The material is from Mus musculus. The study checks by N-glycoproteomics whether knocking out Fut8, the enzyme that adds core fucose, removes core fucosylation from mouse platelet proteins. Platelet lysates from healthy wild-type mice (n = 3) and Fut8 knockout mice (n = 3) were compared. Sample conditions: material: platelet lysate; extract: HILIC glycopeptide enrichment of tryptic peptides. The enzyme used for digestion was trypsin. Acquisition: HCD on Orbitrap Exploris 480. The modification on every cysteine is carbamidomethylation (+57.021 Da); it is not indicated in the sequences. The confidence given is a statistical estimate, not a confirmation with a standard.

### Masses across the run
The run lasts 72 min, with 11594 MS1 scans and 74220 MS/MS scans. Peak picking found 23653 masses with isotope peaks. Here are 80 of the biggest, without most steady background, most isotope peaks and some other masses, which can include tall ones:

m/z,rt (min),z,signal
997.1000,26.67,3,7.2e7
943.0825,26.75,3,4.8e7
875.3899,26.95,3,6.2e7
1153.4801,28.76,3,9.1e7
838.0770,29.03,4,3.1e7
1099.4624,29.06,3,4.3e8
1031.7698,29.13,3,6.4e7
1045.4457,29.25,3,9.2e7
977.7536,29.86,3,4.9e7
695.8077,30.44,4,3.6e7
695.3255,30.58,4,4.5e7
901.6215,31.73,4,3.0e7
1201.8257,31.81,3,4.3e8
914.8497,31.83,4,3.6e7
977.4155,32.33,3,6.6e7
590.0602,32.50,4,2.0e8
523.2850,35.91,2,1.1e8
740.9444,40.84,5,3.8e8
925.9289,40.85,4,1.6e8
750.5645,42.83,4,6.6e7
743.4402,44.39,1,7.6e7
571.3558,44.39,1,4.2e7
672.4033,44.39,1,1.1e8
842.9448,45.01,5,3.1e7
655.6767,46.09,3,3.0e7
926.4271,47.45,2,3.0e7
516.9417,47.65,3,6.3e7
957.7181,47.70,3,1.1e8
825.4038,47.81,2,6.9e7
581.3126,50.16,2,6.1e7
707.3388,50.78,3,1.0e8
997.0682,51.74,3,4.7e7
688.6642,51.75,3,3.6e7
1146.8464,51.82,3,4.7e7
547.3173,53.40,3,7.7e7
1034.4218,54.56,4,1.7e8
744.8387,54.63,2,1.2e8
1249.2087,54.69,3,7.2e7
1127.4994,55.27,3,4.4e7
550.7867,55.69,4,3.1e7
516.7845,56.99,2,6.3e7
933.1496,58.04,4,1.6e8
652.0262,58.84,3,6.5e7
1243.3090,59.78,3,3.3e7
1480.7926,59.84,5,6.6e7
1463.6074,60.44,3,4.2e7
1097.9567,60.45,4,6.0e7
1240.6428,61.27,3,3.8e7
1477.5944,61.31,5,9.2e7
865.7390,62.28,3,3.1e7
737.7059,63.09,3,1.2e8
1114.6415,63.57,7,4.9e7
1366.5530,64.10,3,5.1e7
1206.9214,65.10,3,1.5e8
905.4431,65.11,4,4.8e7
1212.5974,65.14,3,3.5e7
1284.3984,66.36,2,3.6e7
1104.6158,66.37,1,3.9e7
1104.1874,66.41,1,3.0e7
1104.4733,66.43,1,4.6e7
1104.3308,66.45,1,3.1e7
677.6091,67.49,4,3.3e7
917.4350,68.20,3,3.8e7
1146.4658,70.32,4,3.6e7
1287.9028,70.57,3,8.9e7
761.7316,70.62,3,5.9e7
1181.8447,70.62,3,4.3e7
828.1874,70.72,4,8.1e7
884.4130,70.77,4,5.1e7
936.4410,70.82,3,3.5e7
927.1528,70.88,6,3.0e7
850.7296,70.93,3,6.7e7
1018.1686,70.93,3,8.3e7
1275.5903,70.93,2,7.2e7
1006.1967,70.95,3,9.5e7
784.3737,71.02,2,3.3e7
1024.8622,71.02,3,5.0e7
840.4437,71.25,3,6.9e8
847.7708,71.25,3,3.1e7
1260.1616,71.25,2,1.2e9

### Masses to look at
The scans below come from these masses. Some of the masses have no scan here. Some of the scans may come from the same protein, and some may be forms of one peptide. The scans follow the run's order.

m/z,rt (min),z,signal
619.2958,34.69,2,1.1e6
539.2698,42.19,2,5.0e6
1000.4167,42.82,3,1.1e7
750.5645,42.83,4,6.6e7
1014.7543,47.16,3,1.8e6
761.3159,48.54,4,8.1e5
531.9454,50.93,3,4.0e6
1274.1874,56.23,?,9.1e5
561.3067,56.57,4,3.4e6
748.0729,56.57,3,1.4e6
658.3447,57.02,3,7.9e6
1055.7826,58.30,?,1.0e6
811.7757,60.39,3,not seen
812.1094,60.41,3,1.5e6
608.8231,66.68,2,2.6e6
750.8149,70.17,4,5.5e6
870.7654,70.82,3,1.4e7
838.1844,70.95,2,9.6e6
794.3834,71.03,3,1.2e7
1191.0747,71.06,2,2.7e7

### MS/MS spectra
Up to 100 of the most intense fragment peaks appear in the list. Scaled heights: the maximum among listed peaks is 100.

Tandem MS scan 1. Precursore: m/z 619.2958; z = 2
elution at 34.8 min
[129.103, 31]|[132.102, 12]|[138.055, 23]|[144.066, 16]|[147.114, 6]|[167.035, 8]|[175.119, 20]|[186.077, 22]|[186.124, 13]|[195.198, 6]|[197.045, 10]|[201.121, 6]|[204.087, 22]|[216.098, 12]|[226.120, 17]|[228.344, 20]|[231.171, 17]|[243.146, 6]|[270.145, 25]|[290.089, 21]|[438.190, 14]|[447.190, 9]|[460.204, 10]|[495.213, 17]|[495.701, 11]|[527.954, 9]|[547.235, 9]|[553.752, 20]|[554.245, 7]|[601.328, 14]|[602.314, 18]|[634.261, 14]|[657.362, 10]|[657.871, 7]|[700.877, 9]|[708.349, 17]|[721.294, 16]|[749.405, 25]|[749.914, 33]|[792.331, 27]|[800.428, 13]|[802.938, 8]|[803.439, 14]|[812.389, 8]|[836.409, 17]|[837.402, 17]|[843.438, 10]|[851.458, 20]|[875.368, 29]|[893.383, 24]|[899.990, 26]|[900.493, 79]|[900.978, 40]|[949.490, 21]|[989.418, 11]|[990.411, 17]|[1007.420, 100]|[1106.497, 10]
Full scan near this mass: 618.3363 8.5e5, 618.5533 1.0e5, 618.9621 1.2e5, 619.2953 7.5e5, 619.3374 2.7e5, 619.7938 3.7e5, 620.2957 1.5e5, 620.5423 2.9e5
Match: NKGCSSSATNVL
Match confidence: confident, 99%
Protein: a variant or close relative of Thrombospondin-1 (Thbs1, P35441)
Interpreted peaks: 132.102 y1; 226.120 b2-NH3; 231.171 y2; 243.146 b2; 438.190 b9-H2O 2+; 447.190 b9 2+; 460.204 b4; 495.213 b10-H2O 2+; 495.701 b10-NH3 2+; 547.235 b5; 553.752 b11 2+; 634.261 b6; 721.294 b7; 792.331 b8; 875.368 b9-H2O; 893.383 b9; 989.418 b10-H2O; 990.411 b10-NH3; 1007.420 b10; 1106.497 b11

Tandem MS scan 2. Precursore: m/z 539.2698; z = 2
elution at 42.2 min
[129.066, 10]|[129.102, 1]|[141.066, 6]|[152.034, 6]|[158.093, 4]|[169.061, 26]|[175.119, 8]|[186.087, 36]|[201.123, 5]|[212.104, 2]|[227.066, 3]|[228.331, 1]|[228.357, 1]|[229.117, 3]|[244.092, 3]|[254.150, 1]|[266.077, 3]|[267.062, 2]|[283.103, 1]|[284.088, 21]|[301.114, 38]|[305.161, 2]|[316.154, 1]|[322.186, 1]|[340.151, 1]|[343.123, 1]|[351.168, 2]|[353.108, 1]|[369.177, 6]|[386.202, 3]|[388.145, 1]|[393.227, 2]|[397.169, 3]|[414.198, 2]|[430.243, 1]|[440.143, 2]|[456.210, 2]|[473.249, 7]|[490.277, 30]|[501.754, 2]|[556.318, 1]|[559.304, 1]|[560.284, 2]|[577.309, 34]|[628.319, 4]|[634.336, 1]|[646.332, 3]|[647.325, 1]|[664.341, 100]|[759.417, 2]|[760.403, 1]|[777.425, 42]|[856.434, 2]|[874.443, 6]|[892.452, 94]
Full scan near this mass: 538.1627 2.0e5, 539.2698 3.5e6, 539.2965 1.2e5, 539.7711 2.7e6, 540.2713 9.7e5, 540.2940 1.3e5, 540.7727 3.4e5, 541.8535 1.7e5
Match: GQDLSSPAFR
Match confidence: confident, 99%
Protein: Thrombospondin-1 (Thbs1, P35441)
Interpreted peaks: 158.093 a2; 169.061 b2-NH3; 175.119 y1; 186.087 b2; 201.123 int LS; 229.117 int DL; 244.092 int QD; 283.103 b3-H2O; 284.088 b3-NH3; 301.114 b3; 305.161 y2-NH3; 322.186 y2; 386.202 a4; 393.227 y3; 397.169 b4-NH3; 414.198 b4; 473.249 y4-NH3; 490.277 y4; 501.754 y9-H2O 2+; 559.304 y5-H2O; 560.284 y5-NH3; 577.309 y5; 646.332 y6-H2O; 664.341 y6; 759.417 y7-H2O; 760.403 y7-NH3; 777.425 y7; 874.443 y8-H2O; 892.452 y8

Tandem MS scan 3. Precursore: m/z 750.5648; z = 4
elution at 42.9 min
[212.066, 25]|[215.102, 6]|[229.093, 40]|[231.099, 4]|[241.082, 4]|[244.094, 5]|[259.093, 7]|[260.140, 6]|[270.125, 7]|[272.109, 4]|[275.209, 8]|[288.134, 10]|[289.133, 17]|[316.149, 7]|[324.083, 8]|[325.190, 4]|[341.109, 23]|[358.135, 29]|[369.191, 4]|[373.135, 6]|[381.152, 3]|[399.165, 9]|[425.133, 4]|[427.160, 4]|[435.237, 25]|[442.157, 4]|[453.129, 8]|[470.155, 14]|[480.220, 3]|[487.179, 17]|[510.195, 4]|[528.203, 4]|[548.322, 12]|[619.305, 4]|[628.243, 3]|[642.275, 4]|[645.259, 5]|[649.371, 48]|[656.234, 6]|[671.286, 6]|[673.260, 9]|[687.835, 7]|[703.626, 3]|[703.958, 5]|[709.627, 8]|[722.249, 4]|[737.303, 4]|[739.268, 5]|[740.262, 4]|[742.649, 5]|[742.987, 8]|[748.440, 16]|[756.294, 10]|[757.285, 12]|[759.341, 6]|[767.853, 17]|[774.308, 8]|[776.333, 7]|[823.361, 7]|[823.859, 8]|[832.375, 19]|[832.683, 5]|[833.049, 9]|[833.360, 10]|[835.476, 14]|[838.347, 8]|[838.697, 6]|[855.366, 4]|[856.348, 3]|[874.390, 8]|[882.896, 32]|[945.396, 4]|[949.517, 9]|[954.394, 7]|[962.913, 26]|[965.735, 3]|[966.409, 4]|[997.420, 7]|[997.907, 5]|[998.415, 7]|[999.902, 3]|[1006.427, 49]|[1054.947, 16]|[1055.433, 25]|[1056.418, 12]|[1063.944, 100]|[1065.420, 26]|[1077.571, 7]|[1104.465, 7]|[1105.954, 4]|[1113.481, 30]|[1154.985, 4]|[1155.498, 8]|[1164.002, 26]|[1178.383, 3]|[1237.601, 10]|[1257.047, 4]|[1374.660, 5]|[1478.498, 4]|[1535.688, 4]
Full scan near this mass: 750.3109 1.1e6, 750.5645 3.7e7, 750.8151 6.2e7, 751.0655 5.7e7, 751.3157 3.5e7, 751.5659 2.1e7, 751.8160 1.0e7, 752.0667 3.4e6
Match: NNEEWTVDSCTECHCQNSVTICKK
Match confidence: confident, 99%
Protein: Thrombospondin-1 (Thbs1, P35441)
Interpreted peaks: 212.066 b2-NH3; 215.102 int VD; 229.093 b2; 231.099 int TE; 241.082 int EE-H2O; 244.094 int NE; 259.093 int EE; 260.140 int WT-CO; 270.125 int WT-H2O; 275.209 y2; 288.134 int WT; 289.133 int CK; 316.149 int TVD; 325.190 y5 2+; 341.109 b3-NH3; 358.135 b3; 373.135 int NEE; 435.237 y3; 470.155 b4-NH3; 487.179 b4; 548.322 y4; 619.305 y10 2+; 642.275 y15 3+; 645.259 a5; 649.371 y5; 656.234 b5-NH3; 671.286 y16 3+; 673.260 b5; 687.835 y11 2+; 709.627 y17 3+; 742.649 y18 3+; 742.987 y18 3+ 13C; 748.440 y6; 756.294 b6-H2O; 757.285 b6-NH3; 759.341 y12-NH3 2+; 767.853 y12 2+; 774.308 b6; 776.333 y19 3+; 823.361 y13-H2O 2+; 823.859 y13-NH3 2+; 832.375 y13 2+; 835.476 y7; 855.366 b7-H2O; 856.348 b7-NH3; 874.390 y14-NH3 2+; 882.896 y14 2+; 949.517 y8; 954.394 y15-NH3 2+; 962.913 y15 2+; 997.420 y16-H2O 2+; 997.907 y16-NH3 2+; 998.415 y16-NH3 2+ 13C; 1006.427 y16 2+; 1054.947 y17-H2O 2+; 1055.433 y17-NH3 2+; 1063.944 y17 2+; 1077.571 y9; 1104.465 y18-H2O 2+; 1113.481 y18 2+; 1154.985 y19-H2O 2+; 1155.498 y19-NH3 2+; 1164.002 y19 2+; 1237.601 y10; 1257.047 y20 2+; 1374.660 y11

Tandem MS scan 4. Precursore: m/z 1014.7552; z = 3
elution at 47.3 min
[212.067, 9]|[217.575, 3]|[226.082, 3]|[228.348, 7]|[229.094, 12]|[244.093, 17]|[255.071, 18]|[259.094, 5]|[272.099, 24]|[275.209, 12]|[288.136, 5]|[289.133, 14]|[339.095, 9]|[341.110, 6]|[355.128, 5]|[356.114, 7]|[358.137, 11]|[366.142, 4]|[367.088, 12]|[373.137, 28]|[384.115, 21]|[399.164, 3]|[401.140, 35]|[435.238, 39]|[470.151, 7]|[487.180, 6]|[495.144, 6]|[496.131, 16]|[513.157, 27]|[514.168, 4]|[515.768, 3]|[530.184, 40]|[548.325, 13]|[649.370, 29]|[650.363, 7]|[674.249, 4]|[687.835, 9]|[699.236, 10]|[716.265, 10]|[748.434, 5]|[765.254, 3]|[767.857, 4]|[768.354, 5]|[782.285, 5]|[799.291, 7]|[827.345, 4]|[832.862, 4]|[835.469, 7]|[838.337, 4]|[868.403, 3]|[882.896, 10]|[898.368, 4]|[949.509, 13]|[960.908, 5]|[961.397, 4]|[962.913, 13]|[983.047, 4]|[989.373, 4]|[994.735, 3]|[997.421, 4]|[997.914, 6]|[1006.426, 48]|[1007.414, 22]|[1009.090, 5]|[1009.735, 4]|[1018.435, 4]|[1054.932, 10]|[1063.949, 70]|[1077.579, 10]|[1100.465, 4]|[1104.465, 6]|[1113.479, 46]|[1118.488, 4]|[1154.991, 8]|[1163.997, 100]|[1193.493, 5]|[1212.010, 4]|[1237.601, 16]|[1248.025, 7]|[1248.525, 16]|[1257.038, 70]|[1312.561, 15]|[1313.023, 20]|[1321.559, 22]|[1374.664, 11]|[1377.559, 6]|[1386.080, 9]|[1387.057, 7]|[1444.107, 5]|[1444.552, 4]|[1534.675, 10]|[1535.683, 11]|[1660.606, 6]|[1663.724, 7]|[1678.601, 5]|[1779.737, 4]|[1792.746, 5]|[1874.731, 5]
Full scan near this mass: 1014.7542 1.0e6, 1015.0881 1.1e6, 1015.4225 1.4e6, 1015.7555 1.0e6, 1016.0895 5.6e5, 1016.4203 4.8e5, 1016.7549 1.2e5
Against scan 3, this peptide measures about 43.01 Da heavier. The peaks in common include that scan's y12 2+, y14 2+, y15 2+, y16 2+, y17 2+, y18 2+, y19 2+ and y20 2+. Shifted by that mass: that scan's b2 to 272.099, b3 to 401.140, b4 to 530.184, b5 to 716.265.
Match: [+43.0058]-NNEEWTVDSCTECHCQNSVTICKK
Match confidence: leaning, 75%
Other candidates: another sequence or form (doubtful, 25%)
Protein: Thrombospondin-1 (Thbs1, P35441), if the peptide is right
Interpreted peaks: 226.082 int NE-H2O; 244.093 int NE; 255.071 b2-NH3; 259.094 int EE; 272.099 b2; 275.209 y2; 288.136 int WT; 289.133 int CK; 355.128 int NEE-H2O; 373.137 int NEE; 384.115 b3-NH3; 401.140 b3; 435.238 y3; 513.157 b4-NH3; 530.184 b4; 548.325 y4; 649.370 y5; 687.835 y11 2+; 699.236 b5-NH3; 716.265 b5; 748.434 y6; 767.857 y12 2+; 768.354 y12 2+ 13C; 799.291 b6-H2O; 835.469 y7; 882.896 y14 2+; 898.368 b7-H2O; 949.509 y8; 962.913 y15 2+; 997.421 y16-H2O 2+; 997.914 y16-NH3 2+; 1006.426 y16 2+; 1009.090 parent-NH3 3+; 1054.932 y17-H2O 2+; 1063.949 y17 2+; 1077.579 y9; 1104.465 y18-H2O 2+; 1113.479 y18 2+; 1154.991 y19-H2O 2+; 1163.997 y19 2+; 1237.601 y10; 1248.025 y20-H2O 2+; 1248.525 y20-NH3 2+; 1257.038 y20 2+; 1312.561 y21-H2O 2+; 1321.559 y21 2+; 1374.664 y11; 1377.559 y22-NH3 2+; 1386.080 y22 2+; 1534.675 y12; 1535.683 y12 13C; 1663.724 y13

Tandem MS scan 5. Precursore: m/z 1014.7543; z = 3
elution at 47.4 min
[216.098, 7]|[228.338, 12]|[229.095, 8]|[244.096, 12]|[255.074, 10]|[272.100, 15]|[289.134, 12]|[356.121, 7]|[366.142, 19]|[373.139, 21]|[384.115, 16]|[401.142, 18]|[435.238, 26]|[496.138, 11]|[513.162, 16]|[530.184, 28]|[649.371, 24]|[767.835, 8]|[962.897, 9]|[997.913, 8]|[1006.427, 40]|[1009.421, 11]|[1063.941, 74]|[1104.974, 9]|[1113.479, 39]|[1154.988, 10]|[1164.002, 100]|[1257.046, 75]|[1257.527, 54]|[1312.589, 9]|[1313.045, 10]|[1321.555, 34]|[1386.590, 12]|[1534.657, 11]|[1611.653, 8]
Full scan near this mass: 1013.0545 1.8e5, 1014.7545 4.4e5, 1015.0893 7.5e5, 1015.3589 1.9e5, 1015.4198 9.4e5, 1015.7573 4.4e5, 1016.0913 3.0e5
Match: [+43.0058]-NNEEWTVDSCTECHCQNSVTICKK
Match confidence: doubtful, 30%
Other candidates: another sequence or form (leaning, 70%)
Protein: Thrombospondin-1 (Thbs1, P35441), if the peptide is right
Interpreted peaks: 216.098 int NE-CO; 244.096 int NE; 255.074 b2-NH3; 272.100 b2; 289.134 int CK; 384.115 b3-NH3; 401.142 b3; 435.238 y3; 513.162 b4-NH3; 530.184 b4; 649.371 y5; 962.897 y15 2+; 997.913 y16-NH3 2+; 1006.427 y16 2+; 1063.941 y17 2+; 1104.974 y18-NH3 2+; 1113.479 y18 2+; 1154.988 y19-H2O 2+; 1164.002 y19 2+; 1257.046 y20 2+; 1313.045 y21-NH3 2+; 1321.555 y21 2+

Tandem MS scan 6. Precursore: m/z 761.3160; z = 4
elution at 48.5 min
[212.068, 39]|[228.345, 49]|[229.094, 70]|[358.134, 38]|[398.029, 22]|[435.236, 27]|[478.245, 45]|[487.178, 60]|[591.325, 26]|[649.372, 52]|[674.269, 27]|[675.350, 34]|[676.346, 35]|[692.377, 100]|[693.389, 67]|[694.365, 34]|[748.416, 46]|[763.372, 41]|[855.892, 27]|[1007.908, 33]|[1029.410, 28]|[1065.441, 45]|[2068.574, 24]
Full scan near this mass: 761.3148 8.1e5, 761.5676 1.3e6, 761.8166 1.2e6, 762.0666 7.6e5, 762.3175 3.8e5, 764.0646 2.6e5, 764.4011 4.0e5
Match: NNEEWTVDSCTECHCQNSVTICK[+43.0058]K
Match confidence: tentative, 40%
Other candidates: another sequence or form (tentative, 60%)
Protein: Thrombospondin-1 (Thbs1, P35441), if the peptide is right
Interpreted peaks: 212.068 b2-NH3; 229.094 b2; 358.134 b3; 478.245 y3; 487.178 b4; 591.325 y4; 675.350 y5-NH3; 692.377 y5

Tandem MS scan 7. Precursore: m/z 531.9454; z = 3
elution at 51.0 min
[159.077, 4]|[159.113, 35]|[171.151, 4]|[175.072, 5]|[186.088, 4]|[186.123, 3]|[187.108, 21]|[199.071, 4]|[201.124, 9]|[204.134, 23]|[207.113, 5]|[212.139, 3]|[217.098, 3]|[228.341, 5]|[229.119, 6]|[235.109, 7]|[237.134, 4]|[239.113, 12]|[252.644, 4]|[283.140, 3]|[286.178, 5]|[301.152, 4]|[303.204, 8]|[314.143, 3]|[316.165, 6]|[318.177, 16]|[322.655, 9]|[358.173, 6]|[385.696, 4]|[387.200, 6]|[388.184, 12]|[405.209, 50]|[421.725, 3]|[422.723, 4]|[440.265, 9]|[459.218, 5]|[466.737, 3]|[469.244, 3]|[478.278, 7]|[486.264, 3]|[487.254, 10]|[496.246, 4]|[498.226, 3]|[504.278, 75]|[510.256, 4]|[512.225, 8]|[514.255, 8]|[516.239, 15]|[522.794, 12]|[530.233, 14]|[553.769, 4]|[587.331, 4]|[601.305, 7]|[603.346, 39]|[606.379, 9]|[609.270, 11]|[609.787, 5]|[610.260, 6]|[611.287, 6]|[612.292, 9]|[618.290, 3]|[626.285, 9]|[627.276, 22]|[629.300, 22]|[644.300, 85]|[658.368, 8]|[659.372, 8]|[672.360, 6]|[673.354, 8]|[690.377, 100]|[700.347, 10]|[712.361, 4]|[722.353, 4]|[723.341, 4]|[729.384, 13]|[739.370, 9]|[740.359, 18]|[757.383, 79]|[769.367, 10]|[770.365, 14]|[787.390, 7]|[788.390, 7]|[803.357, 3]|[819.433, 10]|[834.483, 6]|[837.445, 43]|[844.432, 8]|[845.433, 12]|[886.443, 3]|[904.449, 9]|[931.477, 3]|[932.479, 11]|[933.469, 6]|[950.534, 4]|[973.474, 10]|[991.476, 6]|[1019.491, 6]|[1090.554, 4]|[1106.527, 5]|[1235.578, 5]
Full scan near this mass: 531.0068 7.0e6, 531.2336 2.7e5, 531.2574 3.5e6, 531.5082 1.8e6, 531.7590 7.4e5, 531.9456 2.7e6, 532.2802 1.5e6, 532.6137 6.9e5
Match: KDNTGQIFSVVSNGK
Match confidence: confident, 99%
Protein: Thrombospondin-1 (Thbs1, P35441)
Interpreted peaks: 159.077 int TG; 186.088 int GQ; 186.123 y2-H2O; 187.108 y2-NH3; 204.134 y2; 207.113 int FS-CO; 217.098 int FS-H2O; 235.109 int FS; 252.644 y5 2+; 286.178 int SVV; 301.152 y3-NH3; 314.143 b6-NH3 2+; 318.177 y3; 322.655 b6 2+; 358.173 b3; 387.200 y4-H2O; 388.184 y4-NH3; 405.209 y4; 459.218 b4; 486.264 y5-H2O; 487.254 y5-NH3; 496.246 b9 2+; 498.226 b5-H2O; 504.278 y5; 516.239 b5; 603.346 y6; 626.285 b6-H2O; 627.276 b6-NH3; 644.300 b6; 673.354 y7-NH3; 690.377 y7; 729.384 a7; 739.370 b7-H2O; 740.359 b7-NH3; 757.383 b7; 819.433 y8-H2O; 837.445 y8; 886.443 b8-H2O; 904.449 b8; 950.534 y9; 973.474 b9-H2O; 991.476 b9; 1090.554 b10

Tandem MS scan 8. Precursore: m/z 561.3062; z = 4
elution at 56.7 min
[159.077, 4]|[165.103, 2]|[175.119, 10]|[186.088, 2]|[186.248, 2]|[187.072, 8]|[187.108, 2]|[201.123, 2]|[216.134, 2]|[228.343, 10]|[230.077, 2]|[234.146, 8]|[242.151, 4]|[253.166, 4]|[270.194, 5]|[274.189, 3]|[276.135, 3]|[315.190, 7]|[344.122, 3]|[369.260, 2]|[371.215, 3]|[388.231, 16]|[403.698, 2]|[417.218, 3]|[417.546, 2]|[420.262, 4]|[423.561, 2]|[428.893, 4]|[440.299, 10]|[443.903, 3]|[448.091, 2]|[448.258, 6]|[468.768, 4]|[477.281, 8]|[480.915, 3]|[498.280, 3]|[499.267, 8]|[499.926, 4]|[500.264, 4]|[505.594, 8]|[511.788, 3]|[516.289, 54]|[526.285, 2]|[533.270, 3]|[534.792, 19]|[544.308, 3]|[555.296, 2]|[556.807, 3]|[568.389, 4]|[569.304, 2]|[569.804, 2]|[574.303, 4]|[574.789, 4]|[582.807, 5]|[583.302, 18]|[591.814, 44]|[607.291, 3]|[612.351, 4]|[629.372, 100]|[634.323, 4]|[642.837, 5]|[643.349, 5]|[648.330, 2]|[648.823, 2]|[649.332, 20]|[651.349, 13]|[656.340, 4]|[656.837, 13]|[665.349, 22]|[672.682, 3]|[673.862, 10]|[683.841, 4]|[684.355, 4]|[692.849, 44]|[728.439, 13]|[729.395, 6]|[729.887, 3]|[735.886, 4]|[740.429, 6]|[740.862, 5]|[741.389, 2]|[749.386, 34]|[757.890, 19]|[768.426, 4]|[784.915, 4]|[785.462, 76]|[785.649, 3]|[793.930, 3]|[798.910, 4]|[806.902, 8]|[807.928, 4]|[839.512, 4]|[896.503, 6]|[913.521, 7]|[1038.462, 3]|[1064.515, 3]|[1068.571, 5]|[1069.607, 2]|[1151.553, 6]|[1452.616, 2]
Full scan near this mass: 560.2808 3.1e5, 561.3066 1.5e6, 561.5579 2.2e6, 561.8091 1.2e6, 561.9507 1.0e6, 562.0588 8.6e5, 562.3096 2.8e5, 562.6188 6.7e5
Match: LRVAKGDVNDNFQGVLQNVR
Match confidence: confident, 99%
Protein: Thrombospondin-1 (Thbs1, P35441)
Interpreted peaks: 175.119 y1; 186.088 int QG; 230.077 int ND; 242.151 int LQ; 253.166 b2-NH3; 270.194 b2; 274.189 y2; 276.135 int FQ; 315.190 y5 2+; 344.122 int NDN; 369.260 b3; 388.231 y3; 420.262 b8 2+; 440.299 b4; 443.903 b12 3+; 468.768 b9-NH3 2+; 477.281 b9 2+; 498.280 y4-H2O; 499.267 y4-NH3; 505.594 b14 3+; 516.289 y4; 526.285 b10-NH3 2+; 534.792 b10 2+; 556.807 parent-H2O 4+; 568.389 b5; 582.807 b11-H2O 2+; 583.302 b11-NH3 2+; 591.814 b11 2+; 612.351 y5-NH3; 629.372 y5; 656.340 b12-H2O 2+; 656.837 b12-NH3 2+; 665.349 b12 2+; 728.439 y6; 757.890 b14 2+; 785.462 y7; 798.910 b15-NH3 2+; 839.512 b8; 896.503 y8-NH3; 913.521 y8; 1068.571 b10

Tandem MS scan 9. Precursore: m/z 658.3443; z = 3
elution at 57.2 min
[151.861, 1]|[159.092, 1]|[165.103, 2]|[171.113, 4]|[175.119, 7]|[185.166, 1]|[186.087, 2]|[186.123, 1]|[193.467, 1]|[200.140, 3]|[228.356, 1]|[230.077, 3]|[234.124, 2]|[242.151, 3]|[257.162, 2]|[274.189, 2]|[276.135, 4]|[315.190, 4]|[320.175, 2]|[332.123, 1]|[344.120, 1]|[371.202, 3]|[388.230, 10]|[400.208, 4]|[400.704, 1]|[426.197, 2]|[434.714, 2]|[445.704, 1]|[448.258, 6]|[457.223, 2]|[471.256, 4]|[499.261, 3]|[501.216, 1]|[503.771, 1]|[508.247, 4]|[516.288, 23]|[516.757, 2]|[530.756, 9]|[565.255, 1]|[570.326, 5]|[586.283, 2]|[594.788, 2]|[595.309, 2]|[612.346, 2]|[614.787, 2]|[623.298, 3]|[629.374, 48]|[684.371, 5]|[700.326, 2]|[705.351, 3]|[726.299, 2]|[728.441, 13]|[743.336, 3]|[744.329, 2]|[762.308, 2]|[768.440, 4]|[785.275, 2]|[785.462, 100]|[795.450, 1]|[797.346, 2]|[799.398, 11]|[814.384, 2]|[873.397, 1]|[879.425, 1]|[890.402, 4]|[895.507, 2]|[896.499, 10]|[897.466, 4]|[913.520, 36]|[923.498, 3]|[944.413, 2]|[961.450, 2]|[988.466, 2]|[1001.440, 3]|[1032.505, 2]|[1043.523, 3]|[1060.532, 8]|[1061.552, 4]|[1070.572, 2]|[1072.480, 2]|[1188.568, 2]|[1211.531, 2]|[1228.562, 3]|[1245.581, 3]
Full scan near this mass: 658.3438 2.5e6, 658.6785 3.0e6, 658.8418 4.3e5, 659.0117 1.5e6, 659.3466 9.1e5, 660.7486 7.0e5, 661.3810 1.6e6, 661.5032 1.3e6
Compared with scan 8, this peptide measures about 269.18 Da lighter. Shared peaks include scan 8's y2, y3, y4, y5, y5 2+, y6, y7 and y8. Shifted by that mass, divided by the ion's charge: scan 8's b4 to 171.113 (b2 here), b8 to 570.326 (b6 here), b10 to 799.398 (b8 here), b10 2+ to 400.208 (b8 2+ here), b11 2+ to 457.223 (b9 2+ here).
Match: VAKGDVNDNFQGVLQNVR
Match confidence: confident, 99%
Protein: Thrombospondin-1 (Thbs1, P35441)
Interpreted peaks: 171.113 b2; 175.119 y1; 186.087 int QG; 186.123 int KG; 200.140 int AK; 230.077 int ND; 242.151 int LQ; 257.162 y2-NH3; 274.189 y2; 276.135 int FQ; 315.190 y5 2+; 344.120 int NDN; 371.202 y3-NH3; 388.230 y3; 400.208 b8 2+; 457.223 b9 2+; 471.256 b5; 499.261 y4-NH3; 516.288 y4; 530.756 b10 2+; 570.326 b6; 586.283 b11-NH3 2+; 594.788 b11 2+; 612.346 y5-NH3; 614.787 b12-NH3 2+; 623.298 b12 2+; 629.374 y5; 684.371 b7; 728.441 y6; 768.440 y7-NH3; 785.462 y7; 799.398 b8; 896.499 y8-NH3; 913.520 y8; 1188.568 b11; 1228.562 b12-NH3; 1245.581 b12

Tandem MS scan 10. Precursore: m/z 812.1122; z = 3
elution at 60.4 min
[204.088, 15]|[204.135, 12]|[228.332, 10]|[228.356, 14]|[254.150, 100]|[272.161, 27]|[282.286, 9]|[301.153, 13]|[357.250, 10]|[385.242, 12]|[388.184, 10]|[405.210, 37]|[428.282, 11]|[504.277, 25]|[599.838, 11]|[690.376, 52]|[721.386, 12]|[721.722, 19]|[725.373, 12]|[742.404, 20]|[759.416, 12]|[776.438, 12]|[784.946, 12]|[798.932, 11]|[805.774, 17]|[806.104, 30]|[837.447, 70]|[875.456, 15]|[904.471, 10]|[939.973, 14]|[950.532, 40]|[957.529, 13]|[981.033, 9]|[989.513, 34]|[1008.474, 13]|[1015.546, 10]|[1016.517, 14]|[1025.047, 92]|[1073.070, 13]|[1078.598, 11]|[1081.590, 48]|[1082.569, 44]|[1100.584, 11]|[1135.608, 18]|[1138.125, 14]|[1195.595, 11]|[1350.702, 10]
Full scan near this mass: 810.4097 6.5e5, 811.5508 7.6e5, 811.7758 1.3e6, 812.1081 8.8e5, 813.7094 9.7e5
Match: GTLLAVERKDNTGQIFSVVSNGK isolated at M+1
Match confidence: confident, 99%
Protein: Thrombospondin-1 (Thbs1, P35441)
Interpreted peaks: 204.135 y2; 254.150 b3-H2O; 272.161 b3; 301.153 y3-NH3; 357.250 a4; 385.242 b4; 388.184 y4-NH3; 405.210 y4; 504.277 y5; 690.376 y7; 721.386 y20 3+; 721.722 y20 3+ 13C; 742.404 b14 2+; 798.932 b15 2+; 805.774 parent-H2O 3+; 806.104 parent-NH3 3+; 837.447 y8; 875.456 y16 2+; 939.973 y17 2+; 950.532 y9; 989.513 y18 2+; 1016.517 y19-NH3 2+; 1025.047 y19 2+; 1073.070 y20-NH3 2+; 1078.598 y10; 1081.590 y20 2+; 1135.608 y11; 1138.125 y21 2+; 1350.702 y13

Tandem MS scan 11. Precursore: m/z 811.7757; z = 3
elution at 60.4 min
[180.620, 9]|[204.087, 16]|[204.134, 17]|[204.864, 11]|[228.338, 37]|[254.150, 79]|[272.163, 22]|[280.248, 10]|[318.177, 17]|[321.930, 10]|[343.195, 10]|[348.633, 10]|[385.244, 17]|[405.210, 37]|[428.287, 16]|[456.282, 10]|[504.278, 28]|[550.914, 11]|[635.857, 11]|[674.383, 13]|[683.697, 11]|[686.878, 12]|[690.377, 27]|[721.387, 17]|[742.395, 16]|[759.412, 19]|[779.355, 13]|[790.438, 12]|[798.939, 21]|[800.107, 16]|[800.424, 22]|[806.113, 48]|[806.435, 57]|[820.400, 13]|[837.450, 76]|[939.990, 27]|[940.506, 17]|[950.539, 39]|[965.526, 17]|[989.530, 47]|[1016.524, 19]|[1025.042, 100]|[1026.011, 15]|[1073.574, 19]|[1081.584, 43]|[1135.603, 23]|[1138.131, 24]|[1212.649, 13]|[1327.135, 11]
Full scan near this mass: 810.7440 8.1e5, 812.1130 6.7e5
Relative to scan 7, the neutral mass is about 839.49 Da heavier. Shared peaks include that scan's y2, y3, y4, y5, y7, y8 and y9. Moved by the same mass, divided by the ion's charge: that scan's b6 2+ to 742.395 (b14 2+ here).
Match: GTLLAVERKDNTGQIFSVVSNGK
Match confidence: confident, 99%
Protein: Thrombospondin-1 (Thbs1, P35441)
Interpreted peaks: 204.134 y2; 254.150 b3-H2O; 272.163 b3; 318.177 y3; 385.244 b4; 405.210 y4; 428.287 a5; 456.282 b5; 504.278 y5; 690.377 y7; 721.387 y20 3+; 742.395 b14 2+; 790.438 b15-NH3 2+; 798.939 b15 2+; 837.450 y8; 939.990 y17 2+; 950.539 y9; 965.526 b18 2+; 989.530 y18 2+; 1016.524 y19-NH3 2+; 1025.042 y19 2+; 1081.584 y20 2+; 1135.603 y11; 1138.131 y21 2+

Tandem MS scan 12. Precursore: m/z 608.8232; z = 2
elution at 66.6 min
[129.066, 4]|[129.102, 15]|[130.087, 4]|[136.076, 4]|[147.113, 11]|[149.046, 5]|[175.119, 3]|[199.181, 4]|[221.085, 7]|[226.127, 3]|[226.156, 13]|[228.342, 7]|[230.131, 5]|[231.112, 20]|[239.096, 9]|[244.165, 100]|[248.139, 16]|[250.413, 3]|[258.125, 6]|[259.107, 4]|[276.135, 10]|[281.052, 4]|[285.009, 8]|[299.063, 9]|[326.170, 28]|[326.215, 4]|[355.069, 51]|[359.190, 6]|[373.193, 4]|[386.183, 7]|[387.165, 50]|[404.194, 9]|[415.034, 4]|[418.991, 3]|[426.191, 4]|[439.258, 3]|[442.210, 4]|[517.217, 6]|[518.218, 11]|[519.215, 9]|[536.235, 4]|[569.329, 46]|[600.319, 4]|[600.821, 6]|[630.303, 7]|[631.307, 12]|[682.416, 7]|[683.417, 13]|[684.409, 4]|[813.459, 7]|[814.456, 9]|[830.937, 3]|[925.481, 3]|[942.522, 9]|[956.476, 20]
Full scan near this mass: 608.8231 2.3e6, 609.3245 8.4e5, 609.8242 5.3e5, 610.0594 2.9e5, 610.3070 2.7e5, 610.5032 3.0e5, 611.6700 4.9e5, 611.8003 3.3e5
Match: QFQMIPLDPK
Match confidence: confident, 99%
Protein: a variant or close relative of Thrombospondin-1 (Thbs1, P35441)
Interpreted peaks: 129.102 y1-H2O; 130.087 y1-NH3; 147.113 y1; 226.156 y2-H2O; 244.165 y2; 248.139 a2; 258.125 b2-H2O; 259.107 b2-NH3; 276.135 b2; 326.170 int PLD; 359.190 y3; 373.193 int QMI; 386.183 b3-H2O; 387.165 b3-NH3; 404.194 b3; 439.258 int IPLD; 517.217 b4-H2O; 569.329 y5; 600.319 parent-NH3 2+; 600.821 parent-NH3 2+ 13C; 630.303 b5-H2O; 682.416 y6; 813.459 y7

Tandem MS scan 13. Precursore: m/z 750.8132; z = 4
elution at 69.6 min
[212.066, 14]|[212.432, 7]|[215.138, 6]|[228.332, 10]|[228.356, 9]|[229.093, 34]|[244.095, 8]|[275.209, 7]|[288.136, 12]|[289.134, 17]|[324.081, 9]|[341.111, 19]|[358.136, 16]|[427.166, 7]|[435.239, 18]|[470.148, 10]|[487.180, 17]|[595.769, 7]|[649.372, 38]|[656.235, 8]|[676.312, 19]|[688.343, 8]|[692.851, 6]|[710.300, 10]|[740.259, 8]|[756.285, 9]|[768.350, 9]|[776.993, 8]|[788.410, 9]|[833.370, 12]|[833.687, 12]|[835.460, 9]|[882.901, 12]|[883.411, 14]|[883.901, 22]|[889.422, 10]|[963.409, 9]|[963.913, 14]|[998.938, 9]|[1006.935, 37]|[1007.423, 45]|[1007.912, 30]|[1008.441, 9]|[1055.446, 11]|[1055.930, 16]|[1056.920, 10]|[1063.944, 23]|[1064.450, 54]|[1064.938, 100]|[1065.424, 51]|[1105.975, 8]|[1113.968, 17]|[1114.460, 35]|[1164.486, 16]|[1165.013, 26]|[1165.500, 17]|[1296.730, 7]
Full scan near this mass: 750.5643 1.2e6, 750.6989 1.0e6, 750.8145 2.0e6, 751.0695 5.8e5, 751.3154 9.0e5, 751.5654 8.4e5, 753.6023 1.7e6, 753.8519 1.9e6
Match: NNEEWTVDSCTECHCQN[+0.9840]SVTICKK
Match confidence: tentative, 50%
Other candidates: NNEEWTVDSCTECHCQ[+0.9840]NSVTICKK (tentative, 40%); NNEEWTVDSCTECHCQNSVTICKK isolated at M+1 (doubtful, 5%)
Protein: Thrombospondin-1 (Thbs1, P35441)
Interpreted peaks (top candidate): 212.066 b2-NH3; 229.093 b2; 275.209 y2; 341.111 b3-NH3; 358.136 b3; 435.239 y3; 470.148 b4-NH3; 487.180 b4; 649.372 y5; 656.235 b5-NH3; 756.285 b6-H2O; 768.350 y12 2+; 835.460 y7; 963.409 y15 2+; 963.913 y15 2+ 13C; 1006.935 y16 2+; 1055.446 y17-H2O 2+; 1055.930 y17-NH3 2+; 1064.450 y17 2+; 1113.968 y18 2+; 1164.486 y19 2+

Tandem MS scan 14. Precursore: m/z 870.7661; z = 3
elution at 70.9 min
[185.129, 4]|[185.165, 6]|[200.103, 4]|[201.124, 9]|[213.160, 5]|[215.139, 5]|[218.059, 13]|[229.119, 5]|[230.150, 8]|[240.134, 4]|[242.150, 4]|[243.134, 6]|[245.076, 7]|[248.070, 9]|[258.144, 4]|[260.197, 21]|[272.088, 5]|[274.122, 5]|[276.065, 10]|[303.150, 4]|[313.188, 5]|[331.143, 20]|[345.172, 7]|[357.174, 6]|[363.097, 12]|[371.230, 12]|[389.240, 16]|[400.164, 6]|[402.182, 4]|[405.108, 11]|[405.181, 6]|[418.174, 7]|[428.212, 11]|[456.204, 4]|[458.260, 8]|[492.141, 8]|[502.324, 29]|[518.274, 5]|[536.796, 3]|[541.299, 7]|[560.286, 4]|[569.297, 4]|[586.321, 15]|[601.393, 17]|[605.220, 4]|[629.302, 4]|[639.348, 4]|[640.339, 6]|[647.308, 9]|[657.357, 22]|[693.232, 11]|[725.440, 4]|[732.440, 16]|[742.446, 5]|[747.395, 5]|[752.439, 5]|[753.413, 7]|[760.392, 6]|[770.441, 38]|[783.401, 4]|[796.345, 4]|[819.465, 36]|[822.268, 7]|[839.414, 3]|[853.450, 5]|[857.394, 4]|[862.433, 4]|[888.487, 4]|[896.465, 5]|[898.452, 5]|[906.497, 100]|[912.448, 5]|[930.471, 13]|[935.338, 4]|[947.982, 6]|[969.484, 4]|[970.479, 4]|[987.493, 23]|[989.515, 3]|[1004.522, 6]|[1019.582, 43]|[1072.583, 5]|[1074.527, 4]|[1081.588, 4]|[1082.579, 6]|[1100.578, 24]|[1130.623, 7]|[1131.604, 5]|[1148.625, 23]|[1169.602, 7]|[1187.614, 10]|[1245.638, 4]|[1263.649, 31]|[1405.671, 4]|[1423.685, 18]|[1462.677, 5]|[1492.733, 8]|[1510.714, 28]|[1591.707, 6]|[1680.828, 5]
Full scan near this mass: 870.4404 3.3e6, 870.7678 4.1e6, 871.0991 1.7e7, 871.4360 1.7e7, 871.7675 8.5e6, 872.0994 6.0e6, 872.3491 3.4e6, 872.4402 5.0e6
Match: TKDLQAICGLSCDELSSMVLELK
Match confidence: confident, 99%
Protein: Thrombospondin-1 (Thbs1, P35441)
Interpreted peaks: 185.129 int AI; 185.165 int VL-CO; 200.103 int QA; 201.124 int LS; 213.160 int VL; 215.139 int EL-CO; 218.059 int CG; 229.119 int DL; 230.150 b2; 240.134 int GLS-H2O; 242.150 int LQ; 243.134 int EL; 245.076 int DE; 248.070 int SC; 258.144 int GLS; 260.197 y2; 274.122 int IC; 276.065 int CD; 313.188 int LQA; 331.143 int ICG; 363.097 int SCD; 371.230 y3-H2O; 389.240 y3; 402.182 int AICG; 405.108 int CDE; 405.181 int SSMV; 418.174 int CGLS; 428.212 int DLQA; 458.260 b4; 492.141 int SCDE; 502.324 y4; 569.297 b5-NH3; 586.321 b5; 601.393 y5; 639.348 b6-H2O; 657.357 b6; 732.440 y6; 742.446 a7; 753.413 b7-NH3; 770.441 b7; 819.465 y7; 888.487 y8-H2O; 906.497 y8; 930.471 b8; 969.484 b9-H2O; 970.479 b9-H2O 13C; 987.493 b9; 1019.582 y9; 1072.583 a10; 1100.578 b10; 1130.623 y10-H2O; 1131.604 y10-NH3; 1148.625 y10; 1169.602 b11-H2O; 1187.614 b11; 1245.638 y11-H2O; 1263.649 y11; 1405.671 y12-H2O; 1423.685 y12; 1462.677 b13; 1510.714 y13; 1591.707 b14; 1680.828 y15

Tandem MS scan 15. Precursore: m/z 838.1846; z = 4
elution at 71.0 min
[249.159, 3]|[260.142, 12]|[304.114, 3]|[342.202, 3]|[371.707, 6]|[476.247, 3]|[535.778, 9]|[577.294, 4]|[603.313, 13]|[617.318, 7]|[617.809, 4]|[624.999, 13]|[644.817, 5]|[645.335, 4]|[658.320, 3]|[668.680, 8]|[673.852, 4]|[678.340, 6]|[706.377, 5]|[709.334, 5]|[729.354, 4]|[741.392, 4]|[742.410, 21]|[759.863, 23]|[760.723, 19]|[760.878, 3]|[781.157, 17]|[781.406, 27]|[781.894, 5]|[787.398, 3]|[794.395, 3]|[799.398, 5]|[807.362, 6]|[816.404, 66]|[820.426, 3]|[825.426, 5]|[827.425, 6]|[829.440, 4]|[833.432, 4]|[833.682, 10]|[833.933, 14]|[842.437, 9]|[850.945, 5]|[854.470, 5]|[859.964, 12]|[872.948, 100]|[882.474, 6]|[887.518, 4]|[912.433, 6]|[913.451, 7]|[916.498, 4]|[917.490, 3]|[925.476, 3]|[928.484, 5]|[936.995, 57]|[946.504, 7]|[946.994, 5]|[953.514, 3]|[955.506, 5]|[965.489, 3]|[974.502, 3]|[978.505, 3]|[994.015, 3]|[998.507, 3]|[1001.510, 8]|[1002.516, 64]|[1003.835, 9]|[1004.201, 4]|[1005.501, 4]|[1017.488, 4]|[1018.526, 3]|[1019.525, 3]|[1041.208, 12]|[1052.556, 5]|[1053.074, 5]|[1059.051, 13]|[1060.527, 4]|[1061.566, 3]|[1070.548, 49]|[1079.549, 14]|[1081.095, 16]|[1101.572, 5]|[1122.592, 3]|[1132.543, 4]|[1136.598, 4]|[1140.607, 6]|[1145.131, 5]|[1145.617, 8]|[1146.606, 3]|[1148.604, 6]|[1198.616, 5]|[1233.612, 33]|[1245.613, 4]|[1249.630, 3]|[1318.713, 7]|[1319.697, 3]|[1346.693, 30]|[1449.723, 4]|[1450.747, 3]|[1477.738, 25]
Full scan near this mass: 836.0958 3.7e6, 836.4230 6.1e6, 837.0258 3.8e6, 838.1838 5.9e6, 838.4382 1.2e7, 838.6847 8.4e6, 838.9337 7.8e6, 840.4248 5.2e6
Match: VAKGDVNDNFQ[+0.9840]GVLQNVRFVFGTTPEDILR
Match confidence: leaning, 65%
Other candidates: VAKGDVNDNFQGVLQ[+0.9840]NVRFVFGTTPEDILR (doubtful, 10%); another sequence or form (doubtful, 25%)
Protein: Thrombospondin-1 (Thbs1, P35441), if the peptide is right
Interpreted peaks (top candidate): 371.707 y6 2+; 742.410 y6; 799.398 b8; 833.682 parent-H2O 4+; 833.933 parent-NH3 4+; 882.474 y15 2+; 913.451 b9; 946.504 y16 2+; 978.505 b18 2+; 1001.510 y9; 1060.527 b10; 1081.095 y19 2+; 1101.572 b20 2+; 1136.598 y20-H2O 2+; 1145.617 y20 2+; 1148.604 y10; 1245.613 b23-NH3 2+

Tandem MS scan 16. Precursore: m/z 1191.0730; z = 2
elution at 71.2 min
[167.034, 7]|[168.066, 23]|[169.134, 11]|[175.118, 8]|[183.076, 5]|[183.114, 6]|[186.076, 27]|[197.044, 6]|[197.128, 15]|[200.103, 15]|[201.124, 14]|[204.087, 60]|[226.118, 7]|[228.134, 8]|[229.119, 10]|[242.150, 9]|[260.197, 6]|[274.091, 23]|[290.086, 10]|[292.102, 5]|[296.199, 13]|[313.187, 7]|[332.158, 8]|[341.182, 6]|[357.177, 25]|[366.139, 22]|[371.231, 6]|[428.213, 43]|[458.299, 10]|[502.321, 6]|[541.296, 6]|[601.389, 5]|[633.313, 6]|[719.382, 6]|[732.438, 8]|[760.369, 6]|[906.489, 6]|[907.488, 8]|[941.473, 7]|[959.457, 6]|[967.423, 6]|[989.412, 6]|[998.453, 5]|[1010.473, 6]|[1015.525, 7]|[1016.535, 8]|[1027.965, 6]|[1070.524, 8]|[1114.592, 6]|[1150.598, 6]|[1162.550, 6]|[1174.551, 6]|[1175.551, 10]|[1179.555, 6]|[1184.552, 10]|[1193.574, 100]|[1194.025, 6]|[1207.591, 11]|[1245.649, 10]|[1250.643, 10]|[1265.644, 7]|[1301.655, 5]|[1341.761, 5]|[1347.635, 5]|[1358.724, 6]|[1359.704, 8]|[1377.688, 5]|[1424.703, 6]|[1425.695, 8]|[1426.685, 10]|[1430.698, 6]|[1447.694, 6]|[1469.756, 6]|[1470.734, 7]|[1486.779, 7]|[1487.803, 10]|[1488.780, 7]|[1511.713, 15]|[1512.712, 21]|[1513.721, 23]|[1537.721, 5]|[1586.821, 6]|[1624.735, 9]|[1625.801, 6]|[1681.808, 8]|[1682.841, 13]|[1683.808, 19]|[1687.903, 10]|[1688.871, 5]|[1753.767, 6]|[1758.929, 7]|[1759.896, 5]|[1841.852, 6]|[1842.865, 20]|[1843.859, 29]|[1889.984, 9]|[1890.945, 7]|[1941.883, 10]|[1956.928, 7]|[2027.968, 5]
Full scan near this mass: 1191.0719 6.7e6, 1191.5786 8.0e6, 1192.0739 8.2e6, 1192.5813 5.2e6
Compared with scan 14, this peptide measures about 229.15 Da lighter. The peaks in common include that scan's y2, y4, y5, y6 and y8. Moved by the same mass: scan 14's b4 to 229.119 (b2 here), b5 to 357.177 (b3 here), b6 to 428.213 (b4 here), b7 to 541.296 (b5 here).
Match: DLQAICGLSCDELSSMVLELK
Match confidence: fairly confident, 90%
Protein: Thrombospondin-1 (Thbs1, P35441)
Interpreted peaks: 201.124 a2; 229.119 b2; 260.197 y2; 357.177 b3; 371.231 y3-H2O; 428.213 b4; 502.321 y4; 541.296 b5; 601.389 y5; 732.438 y6; 906.489 y8; 1245.649 y11-H2O

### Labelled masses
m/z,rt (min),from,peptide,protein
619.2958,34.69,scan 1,NKGCSSSATNVL,a variant or close relative of Thbs1
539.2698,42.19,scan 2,GQDLSSPAFR,Thbs1
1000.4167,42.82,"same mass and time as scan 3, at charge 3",NNEEWTVDSCTECHCQNSVTICKK,Thbs1
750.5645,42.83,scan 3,NNEEWTVDSCTECHCQNSVTICKK,Thbs1
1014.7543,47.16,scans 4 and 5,[+43.0058]-NNEEWTVDSCTECHCQNSVTICKK (uncertain),"Thbs1, if the peptide is right"
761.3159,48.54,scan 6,NNEEWTVDSCTECHCQNSVTICK[+43.0058]K (only a guess),"Thbs1, if the peptide is right"
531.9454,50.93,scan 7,KDNTGQIFSVVSNGK,Thbs1
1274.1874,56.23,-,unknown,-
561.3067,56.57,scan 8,LRVAKGDVNDNFQGVLQNVR,Thbs1
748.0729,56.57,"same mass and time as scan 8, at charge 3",LRVAKGDVNDNFQGVLQNVR,Thbs1
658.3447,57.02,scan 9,VAKGDVNDNFQGVLQNVR,Thbs1
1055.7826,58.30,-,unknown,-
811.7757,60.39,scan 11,GTLLAVERKDNTGQIFSVVSNGK,Thbs1
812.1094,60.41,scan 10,GTLLAVERKDNTGQIFSVVSNGK isolated at M+1,Thbs1
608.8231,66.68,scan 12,QFQMIPLDPK,a variant or close relative of Thbs1
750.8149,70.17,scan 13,NNEEWTVDSCTECHCQN[+0.9840]SVTICKK (modification uncertain),Thbs1
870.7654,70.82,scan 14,TKDLQAICGLSCDELSSMVLELK,Thbs1
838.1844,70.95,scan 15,VAKGDVNDNFQ[+0.9840]GVLQNVRFVFGTTPEDILR (uncertain),"Thbs1, if the peptide is right"
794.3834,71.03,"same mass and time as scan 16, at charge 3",DLQAICGLSCDELSSMVLELK,Thbs1
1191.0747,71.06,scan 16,DLQAICGLSCDELSSMVLELK,Thbs1

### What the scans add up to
- Scans 1, 2, 3, 7, 8, 9, 10, 11, 12, 13, 14 and 16: 10 peptides of Thrombospondin-1 (Thbs1, P35441) or of its close relatives. Scans 4, 5, 6 and 15 may belong here too.